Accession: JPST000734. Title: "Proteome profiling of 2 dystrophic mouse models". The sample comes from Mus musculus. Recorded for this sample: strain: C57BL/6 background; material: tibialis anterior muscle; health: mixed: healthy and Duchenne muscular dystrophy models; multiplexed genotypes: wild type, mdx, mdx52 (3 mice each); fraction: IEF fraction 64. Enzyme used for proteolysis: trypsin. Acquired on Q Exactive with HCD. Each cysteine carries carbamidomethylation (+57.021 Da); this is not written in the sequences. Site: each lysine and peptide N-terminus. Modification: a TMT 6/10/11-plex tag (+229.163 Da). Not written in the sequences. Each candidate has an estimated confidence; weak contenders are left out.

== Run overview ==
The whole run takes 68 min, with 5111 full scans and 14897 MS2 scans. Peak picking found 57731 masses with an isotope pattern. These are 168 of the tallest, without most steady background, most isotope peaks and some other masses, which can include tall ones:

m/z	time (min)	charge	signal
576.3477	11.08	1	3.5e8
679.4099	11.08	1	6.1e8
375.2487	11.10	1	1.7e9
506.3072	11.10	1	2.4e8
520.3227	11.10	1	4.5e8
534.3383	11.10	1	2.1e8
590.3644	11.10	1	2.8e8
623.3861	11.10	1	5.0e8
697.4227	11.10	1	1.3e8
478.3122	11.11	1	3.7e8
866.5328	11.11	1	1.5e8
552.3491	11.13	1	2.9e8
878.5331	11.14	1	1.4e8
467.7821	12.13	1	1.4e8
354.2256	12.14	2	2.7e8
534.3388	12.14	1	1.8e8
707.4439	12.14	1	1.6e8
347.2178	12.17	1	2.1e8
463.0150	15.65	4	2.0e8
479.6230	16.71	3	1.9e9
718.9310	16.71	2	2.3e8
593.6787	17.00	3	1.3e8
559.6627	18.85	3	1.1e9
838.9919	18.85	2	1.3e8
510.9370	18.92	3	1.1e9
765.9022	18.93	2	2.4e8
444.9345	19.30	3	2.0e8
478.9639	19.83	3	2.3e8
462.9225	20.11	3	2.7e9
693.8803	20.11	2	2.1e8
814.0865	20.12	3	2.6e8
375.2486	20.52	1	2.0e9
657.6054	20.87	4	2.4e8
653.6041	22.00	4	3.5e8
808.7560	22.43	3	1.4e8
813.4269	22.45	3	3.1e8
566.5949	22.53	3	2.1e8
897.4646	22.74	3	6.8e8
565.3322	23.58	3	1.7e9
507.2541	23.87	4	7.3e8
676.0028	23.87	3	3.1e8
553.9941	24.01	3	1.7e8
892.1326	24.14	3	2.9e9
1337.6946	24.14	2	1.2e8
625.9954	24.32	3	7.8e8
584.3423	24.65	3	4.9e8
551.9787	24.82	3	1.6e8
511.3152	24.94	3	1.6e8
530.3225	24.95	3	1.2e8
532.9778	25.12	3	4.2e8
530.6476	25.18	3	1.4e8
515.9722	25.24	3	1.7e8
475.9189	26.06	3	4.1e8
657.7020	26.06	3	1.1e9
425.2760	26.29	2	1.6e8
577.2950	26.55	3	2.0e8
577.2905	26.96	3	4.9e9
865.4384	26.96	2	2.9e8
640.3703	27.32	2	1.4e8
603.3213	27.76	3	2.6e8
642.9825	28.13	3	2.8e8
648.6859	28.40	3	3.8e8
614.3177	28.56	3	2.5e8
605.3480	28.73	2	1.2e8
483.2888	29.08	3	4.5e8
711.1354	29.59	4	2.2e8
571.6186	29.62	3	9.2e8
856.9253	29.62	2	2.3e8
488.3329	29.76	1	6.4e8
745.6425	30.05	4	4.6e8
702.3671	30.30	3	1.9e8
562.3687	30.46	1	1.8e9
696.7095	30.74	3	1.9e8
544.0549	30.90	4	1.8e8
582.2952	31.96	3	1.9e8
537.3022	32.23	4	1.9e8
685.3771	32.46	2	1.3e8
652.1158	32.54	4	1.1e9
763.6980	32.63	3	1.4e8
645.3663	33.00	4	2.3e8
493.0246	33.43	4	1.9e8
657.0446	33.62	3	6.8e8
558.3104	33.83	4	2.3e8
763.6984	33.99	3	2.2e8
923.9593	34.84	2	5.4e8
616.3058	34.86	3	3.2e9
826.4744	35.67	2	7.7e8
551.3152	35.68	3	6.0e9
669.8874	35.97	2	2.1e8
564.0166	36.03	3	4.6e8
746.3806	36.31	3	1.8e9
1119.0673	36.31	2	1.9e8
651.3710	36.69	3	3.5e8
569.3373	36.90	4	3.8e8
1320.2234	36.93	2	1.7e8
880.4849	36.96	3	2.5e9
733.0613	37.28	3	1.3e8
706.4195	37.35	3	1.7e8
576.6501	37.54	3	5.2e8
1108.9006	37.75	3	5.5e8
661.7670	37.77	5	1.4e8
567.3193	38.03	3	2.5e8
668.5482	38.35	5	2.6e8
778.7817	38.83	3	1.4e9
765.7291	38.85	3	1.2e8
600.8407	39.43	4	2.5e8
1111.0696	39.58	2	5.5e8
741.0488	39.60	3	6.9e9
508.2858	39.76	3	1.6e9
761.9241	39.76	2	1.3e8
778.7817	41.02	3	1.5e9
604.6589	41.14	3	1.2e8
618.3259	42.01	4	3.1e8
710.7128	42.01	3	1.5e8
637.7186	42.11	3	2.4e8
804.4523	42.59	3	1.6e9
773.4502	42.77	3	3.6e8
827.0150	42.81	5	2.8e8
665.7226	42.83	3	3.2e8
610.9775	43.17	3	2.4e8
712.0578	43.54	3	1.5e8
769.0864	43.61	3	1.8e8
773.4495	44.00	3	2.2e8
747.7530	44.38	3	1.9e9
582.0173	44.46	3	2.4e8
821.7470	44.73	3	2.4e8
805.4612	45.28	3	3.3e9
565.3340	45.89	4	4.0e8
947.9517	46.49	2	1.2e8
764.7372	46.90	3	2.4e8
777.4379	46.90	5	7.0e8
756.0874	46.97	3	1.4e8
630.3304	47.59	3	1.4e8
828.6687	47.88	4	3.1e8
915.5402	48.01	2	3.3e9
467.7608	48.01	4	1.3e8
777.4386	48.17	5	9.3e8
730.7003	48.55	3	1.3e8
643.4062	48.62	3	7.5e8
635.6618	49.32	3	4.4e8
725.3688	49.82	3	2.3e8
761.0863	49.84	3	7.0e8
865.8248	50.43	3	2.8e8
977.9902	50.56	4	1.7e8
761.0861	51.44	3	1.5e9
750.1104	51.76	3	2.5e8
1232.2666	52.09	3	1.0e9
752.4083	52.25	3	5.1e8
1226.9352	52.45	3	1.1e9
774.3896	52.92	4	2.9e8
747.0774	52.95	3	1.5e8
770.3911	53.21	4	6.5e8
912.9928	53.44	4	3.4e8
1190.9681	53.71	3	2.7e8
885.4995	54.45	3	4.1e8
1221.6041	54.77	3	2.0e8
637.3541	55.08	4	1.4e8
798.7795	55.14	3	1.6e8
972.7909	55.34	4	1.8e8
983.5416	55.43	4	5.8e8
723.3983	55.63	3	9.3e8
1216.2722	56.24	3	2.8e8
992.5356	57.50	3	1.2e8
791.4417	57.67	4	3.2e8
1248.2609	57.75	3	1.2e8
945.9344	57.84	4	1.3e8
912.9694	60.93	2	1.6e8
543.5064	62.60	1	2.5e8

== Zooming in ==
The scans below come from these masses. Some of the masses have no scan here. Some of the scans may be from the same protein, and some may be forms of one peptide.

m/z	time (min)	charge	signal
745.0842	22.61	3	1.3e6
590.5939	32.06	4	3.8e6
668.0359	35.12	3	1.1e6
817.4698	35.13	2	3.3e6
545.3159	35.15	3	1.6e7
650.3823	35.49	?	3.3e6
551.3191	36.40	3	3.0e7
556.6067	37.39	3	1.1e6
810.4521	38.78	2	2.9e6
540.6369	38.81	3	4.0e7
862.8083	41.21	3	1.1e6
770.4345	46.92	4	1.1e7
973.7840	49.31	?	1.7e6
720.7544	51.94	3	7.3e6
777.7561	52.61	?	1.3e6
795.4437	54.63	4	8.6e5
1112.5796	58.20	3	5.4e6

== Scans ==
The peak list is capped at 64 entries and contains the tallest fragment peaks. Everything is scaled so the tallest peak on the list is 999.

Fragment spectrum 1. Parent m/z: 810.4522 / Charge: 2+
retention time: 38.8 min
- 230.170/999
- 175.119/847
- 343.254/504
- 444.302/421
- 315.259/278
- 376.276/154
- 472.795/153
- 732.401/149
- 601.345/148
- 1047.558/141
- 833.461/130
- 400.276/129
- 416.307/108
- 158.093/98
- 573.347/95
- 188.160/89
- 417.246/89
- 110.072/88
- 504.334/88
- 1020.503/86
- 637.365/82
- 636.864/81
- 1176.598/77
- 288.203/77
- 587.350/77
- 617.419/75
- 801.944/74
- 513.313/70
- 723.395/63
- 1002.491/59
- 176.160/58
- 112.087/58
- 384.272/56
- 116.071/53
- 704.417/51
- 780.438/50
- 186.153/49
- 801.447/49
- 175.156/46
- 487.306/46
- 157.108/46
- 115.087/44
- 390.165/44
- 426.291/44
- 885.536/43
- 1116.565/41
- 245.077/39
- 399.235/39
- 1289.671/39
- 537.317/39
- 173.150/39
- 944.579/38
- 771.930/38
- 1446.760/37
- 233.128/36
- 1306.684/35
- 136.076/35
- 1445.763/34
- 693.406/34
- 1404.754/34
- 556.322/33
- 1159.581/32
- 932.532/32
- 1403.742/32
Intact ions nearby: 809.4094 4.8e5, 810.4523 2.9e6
Sequence: LTPYEVDELRR - 0.99
Labelled peaks: imm. R-NH3 (112.087), imm. Y (136.076), y1-H2O (157.108), y1-NH3 (158.093), y1 (175.119), whole tag (230.170), internal DE (245.077), a1 (315.259), b1 (343.254), internal PYE (390.165), internal ELR (399.235), a2 (416.307), b2-H2O (426.291), b2 (444.302), y4-NH3 (556.322), y4 (573.347), b4 (704.417), b10++ (723.395), precursor-H2O++ (801.447), precursor-NH3++ (801.944), b5 (833.461), b6 (932.532), b7 (1047.558), y9-NH3 (1159.581), b8 (1176.598), b9 (1289.671)

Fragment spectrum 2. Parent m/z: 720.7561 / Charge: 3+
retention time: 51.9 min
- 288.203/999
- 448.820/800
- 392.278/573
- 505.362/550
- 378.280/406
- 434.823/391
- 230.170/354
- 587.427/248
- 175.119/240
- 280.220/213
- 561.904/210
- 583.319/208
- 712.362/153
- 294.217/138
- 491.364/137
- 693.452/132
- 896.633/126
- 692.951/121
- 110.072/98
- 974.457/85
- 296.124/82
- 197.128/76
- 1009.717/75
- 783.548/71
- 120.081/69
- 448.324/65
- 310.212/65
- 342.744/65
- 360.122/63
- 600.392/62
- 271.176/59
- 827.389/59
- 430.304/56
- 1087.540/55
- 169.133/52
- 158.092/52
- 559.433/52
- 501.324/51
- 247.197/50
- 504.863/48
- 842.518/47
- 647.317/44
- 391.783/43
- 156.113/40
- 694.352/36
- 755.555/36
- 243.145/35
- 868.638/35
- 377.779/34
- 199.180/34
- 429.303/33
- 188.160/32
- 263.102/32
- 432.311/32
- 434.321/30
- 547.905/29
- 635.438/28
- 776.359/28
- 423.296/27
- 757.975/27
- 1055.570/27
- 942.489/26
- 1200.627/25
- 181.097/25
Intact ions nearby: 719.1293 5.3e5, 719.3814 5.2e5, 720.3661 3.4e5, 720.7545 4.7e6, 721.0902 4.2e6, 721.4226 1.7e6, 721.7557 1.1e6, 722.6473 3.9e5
Sequence: KPVIIIFDEPM[Oxidation]DIR - 0.99
Labelled peaks: imm. F (120.081), y1-NH3 (158.092), internal PV-CO (169.133), y1 (175.119), internal PV (197.128), whole tag (230.170), internal FD (263.102), y2-NH3 (271.176), y2 (288.203), b1++ (294.217), internal PVI (310.212), b2++ (342.744), internal PM[Oxidation]D (360.122), b3++ (392.278), internal PVII (423.296), b4++ (448.820), b5++ (505.362), a1 (559.433), b6++ (561.904), y5-CH4SO (583.319), b1 (587.427), b7++ (635.438), y5 (647.317), b8++ (692.951), b8++ isotope (693.452), y6-CH4SO (712.362), a3 (755.555), y6 (776.359), b3 (783.548), y7-CH4SO (827.389), a4 (868.638), b4 (896.633), y8-CH4SO (974.457), b5 (1009.717), y9-CH4SO (1087.540), y10-CH4SO (1200.627)

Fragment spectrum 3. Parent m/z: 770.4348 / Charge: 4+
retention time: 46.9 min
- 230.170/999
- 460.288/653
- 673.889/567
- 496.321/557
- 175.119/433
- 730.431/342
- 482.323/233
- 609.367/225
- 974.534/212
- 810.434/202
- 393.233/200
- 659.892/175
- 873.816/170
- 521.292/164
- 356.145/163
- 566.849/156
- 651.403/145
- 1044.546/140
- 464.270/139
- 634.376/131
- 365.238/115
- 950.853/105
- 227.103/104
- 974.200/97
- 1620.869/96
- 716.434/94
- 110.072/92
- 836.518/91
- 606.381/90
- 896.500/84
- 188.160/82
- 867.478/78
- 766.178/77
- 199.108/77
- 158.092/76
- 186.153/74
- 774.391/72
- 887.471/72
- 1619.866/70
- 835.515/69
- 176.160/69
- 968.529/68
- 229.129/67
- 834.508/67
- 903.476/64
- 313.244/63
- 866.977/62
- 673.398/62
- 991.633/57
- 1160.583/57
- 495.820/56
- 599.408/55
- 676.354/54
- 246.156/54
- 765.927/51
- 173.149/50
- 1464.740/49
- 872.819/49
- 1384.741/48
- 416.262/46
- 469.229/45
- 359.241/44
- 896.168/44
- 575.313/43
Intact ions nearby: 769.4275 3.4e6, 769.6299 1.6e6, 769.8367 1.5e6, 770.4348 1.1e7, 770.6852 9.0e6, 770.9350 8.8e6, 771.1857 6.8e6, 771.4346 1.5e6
Sequence: YAGLKPEELPTCESLKDTIAR - 0.99
Labelled peaks: y1-NH3 (158.092), y1 (175.119), internal PT (199.108), internal PE (227.103), y2-NH3 (229.129), whole tag (230.170), y2 (246.156), internal PEE (356.145), y3 (359.241), a1 (365.238), b1 (393.233), y4 (460.288), b2 (464.270), internal PEEL (469.229), b5++ (496.321), b3 (521.292), y8++ (566.849), y5 (575.313), internal AGLK (599.408), a4 (606.381), b7++ (609.367), b4 (634.376), b8++ (673.889), b9++ (730.431), precursor-H2O++++ (765.927), precursor-NH3++++ (766.178), y12++ (810.434), y13++ (866.977), y13++ isotope (867.478), b17+++ (873.816), y20+++ (896.168), y20+++ isotope (896.500), b5 (991.633), y16++ (1044.546), y12 (1619.866), y12 isotope (1620.869)

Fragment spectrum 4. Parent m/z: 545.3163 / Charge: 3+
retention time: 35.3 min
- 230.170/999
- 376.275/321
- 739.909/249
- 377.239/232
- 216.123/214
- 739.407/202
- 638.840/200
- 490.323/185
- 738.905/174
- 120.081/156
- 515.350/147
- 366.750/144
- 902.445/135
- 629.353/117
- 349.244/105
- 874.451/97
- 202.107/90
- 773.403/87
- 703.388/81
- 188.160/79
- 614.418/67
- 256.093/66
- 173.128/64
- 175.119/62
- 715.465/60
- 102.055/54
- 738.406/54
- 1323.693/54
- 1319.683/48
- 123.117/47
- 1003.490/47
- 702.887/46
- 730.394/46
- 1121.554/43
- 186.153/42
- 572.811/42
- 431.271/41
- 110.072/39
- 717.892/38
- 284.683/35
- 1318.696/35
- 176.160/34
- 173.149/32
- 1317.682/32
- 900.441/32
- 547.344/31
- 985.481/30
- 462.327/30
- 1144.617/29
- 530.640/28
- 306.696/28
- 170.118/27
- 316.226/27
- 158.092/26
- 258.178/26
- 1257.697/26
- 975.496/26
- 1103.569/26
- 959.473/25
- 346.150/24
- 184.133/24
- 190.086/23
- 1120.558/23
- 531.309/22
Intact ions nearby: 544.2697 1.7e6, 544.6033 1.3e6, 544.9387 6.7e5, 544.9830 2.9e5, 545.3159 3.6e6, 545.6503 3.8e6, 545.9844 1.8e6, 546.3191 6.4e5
Sequence: FLGD[Dehydrated]EETVRK - 0.75; or FLGDE[Dehydrated]ETVRK - 0.10
The site of the modification is ambiguous.
Labelled peaks (first sequence): imm. E (102.055), imm. F (120.081), whole tag (230.170), y2-NH3++ (258.178), y3++ (316.226), a1 (349.244), y4++ (366.750), y1 (376.275), b1 (377.239), y5++ (431.271), a2 (462.327), b2 (490.323), y2-NH3 (515.350), b3 (547.344), y8++ (572.811), y3-NH3 (614.418), y9++ (629.353), y4-NH3 (715.465), b5 (773.403), a6 (874.451), b6 (902.445), a7 (975.496), b7-H2O (985.481), b7 (1003.490), y8 (1144.617), y9 (1257.697)

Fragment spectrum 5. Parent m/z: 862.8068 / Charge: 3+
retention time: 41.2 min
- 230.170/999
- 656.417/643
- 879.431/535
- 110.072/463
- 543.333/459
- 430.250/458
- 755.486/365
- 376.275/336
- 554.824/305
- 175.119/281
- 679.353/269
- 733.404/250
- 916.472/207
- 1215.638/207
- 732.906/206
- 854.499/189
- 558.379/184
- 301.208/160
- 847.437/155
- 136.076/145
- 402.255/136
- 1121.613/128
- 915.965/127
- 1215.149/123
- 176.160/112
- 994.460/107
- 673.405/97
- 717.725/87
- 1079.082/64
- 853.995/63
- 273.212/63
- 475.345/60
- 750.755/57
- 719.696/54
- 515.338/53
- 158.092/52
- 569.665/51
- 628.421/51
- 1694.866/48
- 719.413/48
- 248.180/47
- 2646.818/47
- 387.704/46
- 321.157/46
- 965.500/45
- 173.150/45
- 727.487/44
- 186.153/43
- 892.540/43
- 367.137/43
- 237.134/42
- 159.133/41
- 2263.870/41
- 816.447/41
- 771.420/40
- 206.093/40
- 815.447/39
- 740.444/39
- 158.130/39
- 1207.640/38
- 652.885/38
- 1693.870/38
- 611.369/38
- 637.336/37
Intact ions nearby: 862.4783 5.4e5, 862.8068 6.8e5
Sequence: AELLVHGGDKLDAENQVYR selected as M+1 - 0.99
Labelled peaks: imm. H (110.072), imm. Y (136.076), y1-NH3 (158.092), y1 (175.119), whole tag (230.170), internal VH (237.134), a1 (273.212), b1 (301.208), y2-NH3 (321.157), internal HGGD (367.137), a2 (402.255), b2 (430.250), a3 (515.338), b3 (543.333), a4 (628.421), b4 (656.417), y5 (679.353), a5 (727.487), y10++ (732.906), y10++ isotope (733.404), b5 (755.486), y13++ (847.437), b12++ (853.995), b12++ isotope (854.499), y7 (879.431), b6 (892.540), y14++ (915.965), y14++ isotope (916.472), y15++ (965.500), y8 (994.460), b9 (1121.613), y13 (1693.870), y13 isotope (1694.866)

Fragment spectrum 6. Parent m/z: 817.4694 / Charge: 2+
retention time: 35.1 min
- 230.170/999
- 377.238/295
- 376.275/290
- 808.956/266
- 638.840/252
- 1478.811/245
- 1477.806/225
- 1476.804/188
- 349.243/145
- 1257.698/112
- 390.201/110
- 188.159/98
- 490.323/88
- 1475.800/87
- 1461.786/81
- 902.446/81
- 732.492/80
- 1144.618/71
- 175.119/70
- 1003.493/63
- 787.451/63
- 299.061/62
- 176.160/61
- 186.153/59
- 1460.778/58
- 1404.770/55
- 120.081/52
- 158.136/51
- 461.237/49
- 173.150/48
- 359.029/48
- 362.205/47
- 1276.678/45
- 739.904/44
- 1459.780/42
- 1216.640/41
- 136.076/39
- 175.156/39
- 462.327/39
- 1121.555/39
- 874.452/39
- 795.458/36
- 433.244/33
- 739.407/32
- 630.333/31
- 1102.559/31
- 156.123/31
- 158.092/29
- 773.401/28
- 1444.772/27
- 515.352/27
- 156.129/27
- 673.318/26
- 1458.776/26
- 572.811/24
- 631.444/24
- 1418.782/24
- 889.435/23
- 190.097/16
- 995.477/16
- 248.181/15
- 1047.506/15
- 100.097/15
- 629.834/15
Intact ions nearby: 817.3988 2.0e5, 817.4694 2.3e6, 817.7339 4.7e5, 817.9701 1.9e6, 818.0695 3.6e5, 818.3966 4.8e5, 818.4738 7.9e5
Sequence: FLGD[Dehydrated]EETVRK - 0.75; or FLGDE[Dehydrated]ETVRK - 0.10
The site of the modification is ambiguous.
Labelled peaks (first sequence): imm. F (120.081), whole tag (230.170), a1 (349.243), y1 (376.275), b1 (377.238), a2 (462.327), b2 (490.323), y2-NH3 (515.352), y8++ (572.811), b9++ (629.834), y3 (631.444), y4 (732.492), b5 (773.401), precursor-NH3++ (808.956), a6 (874.452), b6 (902.446), b7 (1003.493), b8 (1102.559), y8 (1144.618), y9 (1257.698)

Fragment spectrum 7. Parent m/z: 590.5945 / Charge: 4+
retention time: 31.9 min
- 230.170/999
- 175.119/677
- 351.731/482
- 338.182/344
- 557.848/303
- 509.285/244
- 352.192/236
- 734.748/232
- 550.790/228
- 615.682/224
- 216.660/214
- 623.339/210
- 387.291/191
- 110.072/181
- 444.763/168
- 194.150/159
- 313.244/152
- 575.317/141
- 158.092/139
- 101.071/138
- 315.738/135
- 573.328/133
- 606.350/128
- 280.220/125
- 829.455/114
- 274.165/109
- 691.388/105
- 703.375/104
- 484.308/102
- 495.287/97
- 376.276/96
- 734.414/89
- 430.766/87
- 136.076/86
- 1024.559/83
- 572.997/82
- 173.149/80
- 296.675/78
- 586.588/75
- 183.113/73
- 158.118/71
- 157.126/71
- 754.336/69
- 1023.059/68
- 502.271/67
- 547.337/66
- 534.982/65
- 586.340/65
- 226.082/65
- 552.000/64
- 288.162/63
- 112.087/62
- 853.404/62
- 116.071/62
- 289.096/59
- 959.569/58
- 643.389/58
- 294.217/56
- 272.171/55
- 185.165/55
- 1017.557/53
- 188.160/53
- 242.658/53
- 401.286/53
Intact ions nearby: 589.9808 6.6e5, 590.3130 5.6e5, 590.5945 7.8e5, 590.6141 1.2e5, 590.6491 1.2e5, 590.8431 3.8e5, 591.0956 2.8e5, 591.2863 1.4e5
Sequence: KDGEEIDKNQINIR - 0.99
Labelled peaks: imm. Q (101.071), imm. R-NH3 (112.087), y1-NH3 (158.092), y1 (175.119), whole tag (230.170), b1++ (294.217), b2++ (351.731), b4++ (444.763), b5++ (509.285), b8+++ (534.982), y7++ (557.848), b9+++ (572.997), b9+++ isotope (573.328), precursor-NH3++++ (586.340), precursor-NH3++++ isotope (586.588), y8-H2O++ (606.350), b10+++ (615.682), b7++ (623.339), y5 (643.389), b12+++ (691.388), y12++ (829.455), b5 (1017.557)

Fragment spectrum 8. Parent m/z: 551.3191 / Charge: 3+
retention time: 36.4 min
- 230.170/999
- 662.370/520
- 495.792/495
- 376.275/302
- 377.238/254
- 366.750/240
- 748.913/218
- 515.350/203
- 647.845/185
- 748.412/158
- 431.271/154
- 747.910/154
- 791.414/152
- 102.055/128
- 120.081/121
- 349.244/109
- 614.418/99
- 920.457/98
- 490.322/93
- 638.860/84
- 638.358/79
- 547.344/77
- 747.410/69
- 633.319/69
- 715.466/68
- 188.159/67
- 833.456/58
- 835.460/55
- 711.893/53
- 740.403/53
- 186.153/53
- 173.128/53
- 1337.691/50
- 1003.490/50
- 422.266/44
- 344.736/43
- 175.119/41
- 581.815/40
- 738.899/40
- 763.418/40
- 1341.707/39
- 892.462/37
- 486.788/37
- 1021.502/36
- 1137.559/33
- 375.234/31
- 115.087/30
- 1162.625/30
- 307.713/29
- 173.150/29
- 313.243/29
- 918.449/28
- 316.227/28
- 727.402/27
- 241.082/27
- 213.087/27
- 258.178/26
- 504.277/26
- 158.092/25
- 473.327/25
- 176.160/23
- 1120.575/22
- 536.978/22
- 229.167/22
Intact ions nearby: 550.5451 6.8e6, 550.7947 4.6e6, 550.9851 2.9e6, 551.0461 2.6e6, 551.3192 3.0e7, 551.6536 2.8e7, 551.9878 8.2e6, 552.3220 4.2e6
Sequence: FLGDEETVRK - 0.99
Labelled peaks: imm. E (102.055), imm. F (120.081), whole tag (230.170), y2-NH3++ (258.178), y3-NH3++ (307.713), y3++ (316.227), a1 (349.244), y4++ (366.750), y1 (376.275), b1 (377.238), y5-H2O++ (422.266), y5++ (431.271), y6-H2O++ (486.788), b2 (490.322), y6++ (495.792), y2-NH3 (515.350), b3 (547.344), y8++ (581.815), y3-NH3 (614.418), y9++ (638.358), y9++ isotope (638.860), b4 (662.370), y4-NH3 (715.466), a5 (763.418), b5 (791.414), a6 (892.462), b6 (920.457), b7-H2O (1003.490), b7 (1021.502), b8 (1120.575), y8 (1162.625)

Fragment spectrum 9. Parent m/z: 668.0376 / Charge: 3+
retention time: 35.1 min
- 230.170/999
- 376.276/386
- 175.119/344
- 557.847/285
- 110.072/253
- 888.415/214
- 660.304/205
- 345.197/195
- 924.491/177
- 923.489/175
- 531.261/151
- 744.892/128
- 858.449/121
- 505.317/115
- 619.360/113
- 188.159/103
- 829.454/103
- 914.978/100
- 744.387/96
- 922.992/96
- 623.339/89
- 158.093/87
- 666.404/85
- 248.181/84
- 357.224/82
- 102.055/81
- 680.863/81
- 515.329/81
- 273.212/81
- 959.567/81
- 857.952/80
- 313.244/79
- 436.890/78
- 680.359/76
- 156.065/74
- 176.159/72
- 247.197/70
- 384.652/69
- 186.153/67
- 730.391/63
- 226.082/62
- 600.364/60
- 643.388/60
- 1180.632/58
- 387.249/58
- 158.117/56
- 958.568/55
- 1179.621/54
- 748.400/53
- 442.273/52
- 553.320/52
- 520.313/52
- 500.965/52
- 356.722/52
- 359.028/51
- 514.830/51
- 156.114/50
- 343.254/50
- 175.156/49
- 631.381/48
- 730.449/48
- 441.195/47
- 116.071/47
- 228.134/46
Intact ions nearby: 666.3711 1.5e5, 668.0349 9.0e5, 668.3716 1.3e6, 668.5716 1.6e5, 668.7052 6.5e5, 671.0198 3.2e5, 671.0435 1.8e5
Compared with scan 7, this peptide measures about 357.26 Da lighter. Shared peaks include scan 7's y1, y5, y7++ and y12++. Shifted by that mass: that scan's b5 to 660.304 (b4 here).
Sequence: DGEEIDKNQINIR - 0.99
Labelled peaks: imm. E (102.055), y1-NH3 (158.093), y1 (175.119), whole tag (230.170), b1 (345.197), y4 (515.329), b3 (531.261), y7++ (557.847), internal KNQ (600.364), b7++ (623.339), y5 (643.388), b4 (660.304), b8++ (680.359), b8++ isotope (680.863), b9++ (744.387), b9++ isotope (744.892), y12++ (829.454), b11++ (857.952), b11++ isotope (858.449), b6 (888.415)

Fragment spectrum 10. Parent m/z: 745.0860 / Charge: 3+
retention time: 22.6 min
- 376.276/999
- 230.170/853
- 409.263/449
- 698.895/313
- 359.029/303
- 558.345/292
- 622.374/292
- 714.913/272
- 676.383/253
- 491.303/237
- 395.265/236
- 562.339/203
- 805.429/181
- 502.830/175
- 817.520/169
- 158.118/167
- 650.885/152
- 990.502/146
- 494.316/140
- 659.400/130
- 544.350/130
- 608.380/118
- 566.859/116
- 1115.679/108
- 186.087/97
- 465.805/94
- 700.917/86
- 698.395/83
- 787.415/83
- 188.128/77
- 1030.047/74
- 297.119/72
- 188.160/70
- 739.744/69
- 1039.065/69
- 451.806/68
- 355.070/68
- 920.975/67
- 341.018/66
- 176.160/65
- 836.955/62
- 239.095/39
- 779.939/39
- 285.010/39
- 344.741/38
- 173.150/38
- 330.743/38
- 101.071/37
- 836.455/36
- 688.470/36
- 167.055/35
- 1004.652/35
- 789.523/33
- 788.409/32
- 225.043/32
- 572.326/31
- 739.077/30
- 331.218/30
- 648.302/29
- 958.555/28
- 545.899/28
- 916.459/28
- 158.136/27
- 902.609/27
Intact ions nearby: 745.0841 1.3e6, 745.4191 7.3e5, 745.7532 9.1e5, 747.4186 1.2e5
Sequence: TKEIGQQGQENADK - 0.99
Labelled peaks: imm. Q (101.071), internal GQ (186.087), whole tag (230.170), b1 (331.218), b2++ (344.741), y1 (376.276), b3++ (409.263), b4++ (465.805), y2 (491.303), b5++ (494.316), b6++ (558.345), y3 (562.339), b7++ (622.374), b8++ (650.885), y4 (676.383), b2 (688.470), b9++ (714.913), precursor-H2O+++ (739.077), y5-H2O (787.415), a3 (789.523), y5 (805.429), b3 (817.520), b11++ (836.455), b11++ isotope (836.955), y6-NH3 (916.459), b13-NH3++ (920.975), y7 (990.502), b6 (1115.679)

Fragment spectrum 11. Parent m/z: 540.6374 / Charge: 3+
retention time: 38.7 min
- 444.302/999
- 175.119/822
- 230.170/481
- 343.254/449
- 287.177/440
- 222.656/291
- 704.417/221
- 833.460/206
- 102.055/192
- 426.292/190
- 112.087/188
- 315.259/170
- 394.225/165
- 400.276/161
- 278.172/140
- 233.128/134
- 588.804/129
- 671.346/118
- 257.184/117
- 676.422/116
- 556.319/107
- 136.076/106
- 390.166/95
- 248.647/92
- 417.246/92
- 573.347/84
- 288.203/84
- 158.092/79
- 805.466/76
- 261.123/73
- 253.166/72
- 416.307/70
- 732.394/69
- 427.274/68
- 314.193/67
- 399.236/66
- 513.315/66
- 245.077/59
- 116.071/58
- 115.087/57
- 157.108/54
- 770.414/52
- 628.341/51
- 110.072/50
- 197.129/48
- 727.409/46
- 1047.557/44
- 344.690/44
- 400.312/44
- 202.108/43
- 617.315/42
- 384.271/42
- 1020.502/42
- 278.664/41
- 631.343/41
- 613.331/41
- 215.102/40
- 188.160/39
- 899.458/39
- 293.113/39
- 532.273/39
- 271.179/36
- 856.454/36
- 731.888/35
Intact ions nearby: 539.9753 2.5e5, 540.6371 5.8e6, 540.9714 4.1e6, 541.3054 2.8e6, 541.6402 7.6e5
Same neutral mass as scan 1, in a different charge state and at about the same time. Recurring here: scan 1's b1, b2, b4, b5, b7, y1 and y4.
Sequence: LTPYEVDELRR - 0.99
Labelled peaks: imm. E (102.055), imm. R-NH3 (112.087), imm. Y (136.076), y1-H2O (157.108), y1-NH3 (158.092), y1 (175.119), internal VD (215.102), y3++ (222.656), whole tag (230.170), internal PY-CO (233.128), internal DE (245.077), internal PY (261.123), y4-H2O++ (278.172), y4-NH3++ (278.664), y4++ (287.177), internal YE (293.113), y2-NH3 (314.193), a1 (315.259), b1 (343.254), y5++ (344.690), internal PYE (390.166), y6++ (394.225), internal ELR (399.236), a2 (416.307), b2-H2O (426.292), y3-NH3 (427.274), b2 (444.302), y4-NH3 (556.319), y4 (573.347), y9++ (588.804), y5-NH3 (671.346), a4 (676.422), b4 (704.417), y6-NH3 (770.414), a5 (805.466), b5 (833.460), y7-NH3 (899.458), b7 (1047.557)

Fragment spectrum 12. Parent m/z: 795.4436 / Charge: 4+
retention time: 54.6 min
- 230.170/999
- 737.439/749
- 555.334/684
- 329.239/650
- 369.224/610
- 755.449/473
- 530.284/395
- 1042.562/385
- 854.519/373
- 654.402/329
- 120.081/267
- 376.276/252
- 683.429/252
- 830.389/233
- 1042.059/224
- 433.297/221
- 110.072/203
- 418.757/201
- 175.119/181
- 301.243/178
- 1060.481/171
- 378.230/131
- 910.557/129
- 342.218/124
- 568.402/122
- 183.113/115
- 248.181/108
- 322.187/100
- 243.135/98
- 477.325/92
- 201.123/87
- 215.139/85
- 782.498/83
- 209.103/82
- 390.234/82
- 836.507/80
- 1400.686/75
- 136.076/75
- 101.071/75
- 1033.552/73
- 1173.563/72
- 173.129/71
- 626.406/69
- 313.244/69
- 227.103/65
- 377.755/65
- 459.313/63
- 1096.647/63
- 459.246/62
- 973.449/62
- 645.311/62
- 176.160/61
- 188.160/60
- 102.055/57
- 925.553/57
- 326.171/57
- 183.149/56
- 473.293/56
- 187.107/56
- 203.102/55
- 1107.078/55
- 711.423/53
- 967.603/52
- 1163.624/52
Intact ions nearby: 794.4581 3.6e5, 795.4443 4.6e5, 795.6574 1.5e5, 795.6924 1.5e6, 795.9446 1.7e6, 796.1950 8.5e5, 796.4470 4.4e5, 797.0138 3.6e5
Sequence: VPEVTVLEPLKDVQLSE[Methyl]GQDAHFR - 0.90
Labelled peaks: imm. Q (101.071), imm. E (102.055), imm. H (110.072), imm. F (120.081), internal VT-CO (173.129), y1 (175.119), internal VT-H2O (183.113), internal VT (201.123), internal AH (209.103), internal LE-CO (215.139), internal PE (227.103), whole tag (230.170), internal LE (243.135), a1 (301.243), y2 (322.187), internal PEV (326.171), b1 (329.239), y3 (459.246), internal KD (473.293), y4 (530.284), b3 (555.334), internal PLK (568.402), a4 (626.406), y5 (645.311), b4 (654.402), internal PLKD (683.429), b5-H2O (737.439), b5 (755.449), internal PLKDV (782.498), y7 (830.389), b6-H2O (836.507), b6 (854.519), internal PLKDVQ (910.557), b7 (967.603), y8 (973.449), y16-NH3++ (1033.552), y16++ (1042.059), y16++ isotope (1042.562), y9 (1060.481), b8 (1096.647), y10 (1173.563), y12 (1400.686)

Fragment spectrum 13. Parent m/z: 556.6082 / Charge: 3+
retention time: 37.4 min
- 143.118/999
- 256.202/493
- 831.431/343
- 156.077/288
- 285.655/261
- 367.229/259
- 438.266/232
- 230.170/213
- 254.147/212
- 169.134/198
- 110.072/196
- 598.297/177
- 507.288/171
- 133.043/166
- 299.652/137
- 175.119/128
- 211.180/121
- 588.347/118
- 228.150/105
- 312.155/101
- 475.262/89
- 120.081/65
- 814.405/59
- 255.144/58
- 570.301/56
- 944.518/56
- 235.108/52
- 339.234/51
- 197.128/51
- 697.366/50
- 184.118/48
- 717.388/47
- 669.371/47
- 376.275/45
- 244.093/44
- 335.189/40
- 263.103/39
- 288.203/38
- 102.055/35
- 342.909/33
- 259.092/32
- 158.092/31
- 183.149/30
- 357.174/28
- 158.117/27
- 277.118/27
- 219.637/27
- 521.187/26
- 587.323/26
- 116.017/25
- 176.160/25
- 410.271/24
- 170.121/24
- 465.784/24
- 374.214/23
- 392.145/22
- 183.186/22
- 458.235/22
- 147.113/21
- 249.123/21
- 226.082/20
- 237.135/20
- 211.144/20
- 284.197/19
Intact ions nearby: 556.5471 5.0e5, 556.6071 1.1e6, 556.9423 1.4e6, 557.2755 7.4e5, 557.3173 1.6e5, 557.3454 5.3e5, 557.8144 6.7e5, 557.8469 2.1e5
Sequence: HACVPVDFEEVH - 0.95
Labelled peaks: imm. E (102.055), imm. H (110.072), imm. F (120.081), imm. C(cam) (133.043), y1 (156.077), b1++ (184.118), b2++ (219.637), whole tag (230.170), y2-H2O (237.135), y2 (255.144), b3++ (299.652), internal PVD (312.155), a1 (339.234), b1 (367.229), internal DFE (392.145), a2 (410.271), b2 (438.266), internal DFEE (521.187), a3 (570.301), b3 (598.297), a4 (669.371), b4 (697.366)

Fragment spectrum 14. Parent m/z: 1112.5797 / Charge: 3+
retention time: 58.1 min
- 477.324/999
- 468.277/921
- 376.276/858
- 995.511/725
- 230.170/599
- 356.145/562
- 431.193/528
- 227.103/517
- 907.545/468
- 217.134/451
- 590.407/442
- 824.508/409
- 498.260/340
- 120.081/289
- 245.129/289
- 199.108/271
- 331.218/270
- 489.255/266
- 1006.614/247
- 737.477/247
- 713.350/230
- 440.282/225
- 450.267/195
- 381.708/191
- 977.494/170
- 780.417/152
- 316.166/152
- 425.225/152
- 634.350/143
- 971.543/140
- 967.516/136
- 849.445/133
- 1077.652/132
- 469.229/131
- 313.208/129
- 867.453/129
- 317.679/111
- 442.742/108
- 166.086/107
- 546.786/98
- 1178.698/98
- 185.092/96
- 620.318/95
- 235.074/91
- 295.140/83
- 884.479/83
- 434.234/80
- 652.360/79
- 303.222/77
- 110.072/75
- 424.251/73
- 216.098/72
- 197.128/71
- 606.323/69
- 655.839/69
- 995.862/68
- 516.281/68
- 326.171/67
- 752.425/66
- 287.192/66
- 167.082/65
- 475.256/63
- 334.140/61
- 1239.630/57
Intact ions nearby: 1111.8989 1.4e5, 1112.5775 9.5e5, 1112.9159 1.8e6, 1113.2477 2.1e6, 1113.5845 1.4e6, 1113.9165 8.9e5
Sequence: THPSQSQPFADLSPEELTAVM[Oxidation]SFLTK - 0.99
Labelled peaks: imm. H (110.072), imm. F (120.081), internal PS-H2O (167.082), internal PS (185.092), internal PE-CO (199.108), internal SQ (216.098), internal PF-CO (217.134), internal PE (227.103), whole tag (230.170), internal M[Oxidation]S (235.074), internal PF (245.129), y3-NH3++ (287.192), a1 (303.222), internal PFA (316.166), b4-H2O++ (317.679), b1 (331.218), internal FAD (334.140), internal PEE (356.145), y1 (376.276), b5-H2O++ (381.708), b6-H2O++ (425.225), internal PFAD (431.193), b6++ (434.234), a2 (440.282), b2-H2O (450.267), b2 (468.277), internal PEEL (469.229), y2 (477.324), b7-H2O++ (489.255), b7++ (498.260), b8++ (546.786), y3 (590.407), b9++ (620.318), b4-H2O (634.350), b4 (652.360), b10++ (655.839), b11++ (713.350), y4 (737.477), a5 (752.425), b5 (780.417), y5 (824.508), b6-H2O (849.445), b6 (867.453), y6-CH4SO (907.545), a7 (967.516), y6 (971.543), b7-H2O (977.494), b7 (995.511), y7-CH4SO (1006.614), y8-CH4SO (1077.652), y9-CH4SO (1178.698), b9 (1239.630)

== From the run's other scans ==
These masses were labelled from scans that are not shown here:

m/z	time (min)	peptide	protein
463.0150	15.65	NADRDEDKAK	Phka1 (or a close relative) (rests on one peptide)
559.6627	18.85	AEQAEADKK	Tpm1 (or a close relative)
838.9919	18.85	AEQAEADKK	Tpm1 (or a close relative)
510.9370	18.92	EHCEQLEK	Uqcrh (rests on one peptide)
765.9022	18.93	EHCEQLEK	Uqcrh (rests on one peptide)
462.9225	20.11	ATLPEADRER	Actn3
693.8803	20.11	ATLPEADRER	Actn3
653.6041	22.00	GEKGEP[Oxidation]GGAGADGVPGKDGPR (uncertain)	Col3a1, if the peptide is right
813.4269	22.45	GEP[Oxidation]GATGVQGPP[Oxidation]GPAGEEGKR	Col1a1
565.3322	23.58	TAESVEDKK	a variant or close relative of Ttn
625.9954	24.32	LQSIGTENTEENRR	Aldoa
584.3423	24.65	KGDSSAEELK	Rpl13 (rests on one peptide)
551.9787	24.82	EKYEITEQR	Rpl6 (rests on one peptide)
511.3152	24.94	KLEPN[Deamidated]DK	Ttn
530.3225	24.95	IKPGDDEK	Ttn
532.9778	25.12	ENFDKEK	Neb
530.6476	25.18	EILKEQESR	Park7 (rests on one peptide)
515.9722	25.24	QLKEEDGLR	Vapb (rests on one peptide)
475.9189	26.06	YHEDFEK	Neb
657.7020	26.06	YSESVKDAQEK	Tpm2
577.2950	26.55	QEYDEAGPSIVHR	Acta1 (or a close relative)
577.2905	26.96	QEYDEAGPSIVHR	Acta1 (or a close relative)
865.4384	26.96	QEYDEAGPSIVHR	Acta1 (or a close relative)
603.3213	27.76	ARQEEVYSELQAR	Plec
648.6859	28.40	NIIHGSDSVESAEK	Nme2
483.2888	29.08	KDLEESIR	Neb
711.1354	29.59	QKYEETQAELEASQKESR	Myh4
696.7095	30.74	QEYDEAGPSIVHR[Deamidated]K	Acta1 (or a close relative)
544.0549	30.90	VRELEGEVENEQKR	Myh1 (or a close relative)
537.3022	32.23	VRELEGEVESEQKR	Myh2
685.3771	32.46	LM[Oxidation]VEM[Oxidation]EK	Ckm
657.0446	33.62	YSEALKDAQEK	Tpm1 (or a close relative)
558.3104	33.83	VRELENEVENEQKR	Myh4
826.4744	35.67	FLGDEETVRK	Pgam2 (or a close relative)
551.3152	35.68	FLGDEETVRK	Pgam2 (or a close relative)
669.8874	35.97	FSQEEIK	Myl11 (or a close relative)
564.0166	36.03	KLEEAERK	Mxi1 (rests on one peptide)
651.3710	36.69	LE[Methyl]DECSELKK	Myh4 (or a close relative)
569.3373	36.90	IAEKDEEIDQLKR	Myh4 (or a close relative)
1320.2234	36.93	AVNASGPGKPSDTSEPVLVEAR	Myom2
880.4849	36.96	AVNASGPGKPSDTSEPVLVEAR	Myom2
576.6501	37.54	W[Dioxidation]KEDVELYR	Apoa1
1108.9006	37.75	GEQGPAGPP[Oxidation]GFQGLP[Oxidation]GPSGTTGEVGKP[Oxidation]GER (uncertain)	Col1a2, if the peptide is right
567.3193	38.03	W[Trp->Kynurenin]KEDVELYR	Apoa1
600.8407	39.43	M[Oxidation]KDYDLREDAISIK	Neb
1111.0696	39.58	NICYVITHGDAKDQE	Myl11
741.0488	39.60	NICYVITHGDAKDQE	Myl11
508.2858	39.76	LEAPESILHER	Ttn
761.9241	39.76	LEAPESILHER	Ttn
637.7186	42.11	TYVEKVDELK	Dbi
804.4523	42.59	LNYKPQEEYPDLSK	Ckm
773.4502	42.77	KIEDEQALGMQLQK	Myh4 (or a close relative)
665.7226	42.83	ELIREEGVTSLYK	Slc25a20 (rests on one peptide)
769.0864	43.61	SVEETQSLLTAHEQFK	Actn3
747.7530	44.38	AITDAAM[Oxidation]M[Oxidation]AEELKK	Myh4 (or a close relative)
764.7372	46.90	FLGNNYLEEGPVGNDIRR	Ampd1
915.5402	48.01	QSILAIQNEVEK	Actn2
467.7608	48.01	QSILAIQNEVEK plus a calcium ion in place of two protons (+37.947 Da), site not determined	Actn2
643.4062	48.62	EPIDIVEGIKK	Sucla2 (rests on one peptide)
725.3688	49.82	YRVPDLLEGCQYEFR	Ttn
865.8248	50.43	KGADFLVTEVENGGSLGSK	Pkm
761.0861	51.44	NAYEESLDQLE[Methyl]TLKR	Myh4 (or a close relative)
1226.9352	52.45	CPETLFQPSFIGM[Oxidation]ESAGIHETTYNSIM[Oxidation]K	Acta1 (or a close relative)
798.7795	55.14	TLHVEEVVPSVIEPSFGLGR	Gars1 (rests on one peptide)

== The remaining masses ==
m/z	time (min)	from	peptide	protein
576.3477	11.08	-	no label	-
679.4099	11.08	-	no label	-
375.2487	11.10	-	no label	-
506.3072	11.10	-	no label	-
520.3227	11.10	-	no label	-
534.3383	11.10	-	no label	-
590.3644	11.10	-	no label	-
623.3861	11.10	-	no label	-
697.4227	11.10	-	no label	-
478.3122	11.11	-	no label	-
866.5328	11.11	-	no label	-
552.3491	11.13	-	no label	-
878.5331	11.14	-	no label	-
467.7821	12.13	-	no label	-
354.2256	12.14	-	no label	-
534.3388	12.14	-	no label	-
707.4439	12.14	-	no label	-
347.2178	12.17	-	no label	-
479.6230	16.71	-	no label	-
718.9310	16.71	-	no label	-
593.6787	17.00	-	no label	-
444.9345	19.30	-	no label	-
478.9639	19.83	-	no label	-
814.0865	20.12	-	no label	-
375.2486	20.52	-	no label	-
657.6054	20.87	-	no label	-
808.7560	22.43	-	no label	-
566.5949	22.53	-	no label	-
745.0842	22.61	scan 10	TKEIGQQGQENADK	Skt
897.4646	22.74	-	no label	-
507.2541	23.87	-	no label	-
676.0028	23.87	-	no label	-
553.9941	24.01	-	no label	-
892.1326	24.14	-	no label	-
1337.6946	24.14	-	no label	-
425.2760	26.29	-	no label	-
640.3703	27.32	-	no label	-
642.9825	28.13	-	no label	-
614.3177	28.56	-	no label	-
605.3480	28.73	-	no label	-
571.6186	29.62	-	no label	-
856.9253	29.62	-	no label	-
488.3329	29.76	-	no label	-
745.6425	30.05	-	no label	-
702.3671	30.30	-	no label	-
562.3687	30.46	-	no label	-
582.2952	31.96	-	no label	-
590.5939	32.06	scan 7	KDGEEIDKNQINIR	Mybpc1
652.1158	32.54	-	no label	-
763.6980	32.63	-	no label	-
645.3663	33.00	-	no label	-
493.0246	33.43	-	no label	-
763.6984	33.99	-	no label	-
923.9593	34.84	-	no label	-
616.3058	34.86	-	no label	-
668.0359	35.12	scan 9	DGEEIDKNQINIR	Mybpc1
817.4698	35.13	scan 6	FLGD[Dehydrated]EETVRK (site uncertain)	Pgam2 (or a close relative)
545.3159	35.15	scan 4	FLGD[Dehydrated]EETVRK (site uncertain)	Pgam2 (or a close relative)
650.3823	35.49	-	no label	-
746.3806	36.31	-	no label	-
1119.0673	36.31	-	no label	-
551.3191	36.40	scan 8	FLGDEETVRK	Pgam2 (or a close relative)
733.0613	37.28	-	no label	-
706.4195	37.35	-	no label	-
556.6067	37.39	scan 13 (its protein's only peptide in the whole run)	HACVPVDFEEVH	Idh3g (rests on one peptide)
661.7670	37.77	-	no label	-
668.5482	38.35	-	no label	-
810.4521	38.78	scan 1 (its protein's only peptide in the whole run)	LTPYEVDELRR	Ddx17 (rests on one peptide)
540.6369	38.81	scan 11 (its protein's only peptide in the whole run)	LTPYEVDELRR	Ddx17 (rests on one peptide)
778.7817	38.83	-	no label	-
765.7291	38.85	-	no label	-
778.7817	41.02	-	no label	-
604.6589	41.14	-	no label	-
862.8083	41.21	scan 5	AELLVHGGDKLDAENQVYR selected as M+1	Obscn
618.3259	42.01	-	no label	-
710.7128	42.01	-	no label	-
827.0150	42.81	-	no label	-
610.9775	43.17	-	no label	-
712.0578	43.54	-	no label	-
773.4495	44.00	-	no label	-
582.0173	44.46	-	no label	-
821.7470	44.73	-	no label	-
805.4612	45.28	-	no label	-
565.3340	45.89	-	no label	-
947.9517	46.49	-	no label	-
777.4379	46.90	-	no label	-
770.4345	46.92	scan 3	YAGLKPEELPTCESLKDTIAR	Pgam2
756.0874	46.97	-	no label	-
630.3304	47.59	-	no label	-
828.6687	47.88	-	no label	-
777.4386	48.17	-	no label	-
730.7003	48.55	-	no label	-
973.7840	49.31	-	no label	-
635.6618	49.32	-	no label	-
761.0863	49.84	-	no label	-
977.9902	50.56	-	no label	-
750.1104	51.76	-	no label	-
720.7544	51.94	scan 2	KPVIIIFDEPM[Oxidation]DIR	Skt
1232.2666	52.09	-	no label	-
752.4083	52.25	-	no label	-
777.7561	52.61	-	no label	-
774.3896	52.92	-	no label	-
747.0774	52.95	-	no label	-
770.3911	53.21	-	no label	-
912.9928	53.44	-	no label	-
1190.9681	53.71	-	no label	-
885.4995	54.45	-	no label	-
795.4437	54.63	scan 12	VPEVTVLEPLKDVQLSE[Methyl]GQDAHFR	Obscn
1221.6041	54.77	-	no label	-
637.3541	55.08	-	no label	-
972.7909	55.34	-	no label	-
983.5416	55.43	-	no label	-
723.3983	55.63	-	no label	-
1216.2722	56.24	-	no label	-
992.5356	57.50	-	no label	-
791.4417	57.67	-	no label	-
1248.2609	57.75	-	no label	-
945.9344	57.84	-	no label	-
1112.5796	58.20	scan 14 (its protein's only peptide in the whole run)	THPSQSQPFADLSPEELTAVM[Oxidation]SFLTK	Aoc3 (rests on one peptide)
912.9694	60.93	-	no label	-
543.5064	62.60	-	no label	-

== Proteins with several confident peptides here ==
- Scans 2 and 10: 2 peptides of Sickle tail protein (Skt, A2AQ25). These scans cover residues 1308-1321 and 1446-1459 of its 1946 residues.
- Scans 3, 4, 6 and 8: 2 peptides of Phosphoglycerate mutase 2 (Pgam2, O70250). These scans cover residues 142-162 and 232-241 of its 253 residues. 1 of the peptides could also come from a close relative.
- Scans 5 and 12: 2 peptides of Obscurin (Obscn, A2AAJ9). These scans cover residues 5193-5216 and 7391-7409 of its 8886 residues.
- Scans 7 and 9: 2 peptides of Myosin-binding protein C, slow-type (Mybpc1, Q6P6L5). These scans cover residues 858-871 of its 1124 residues.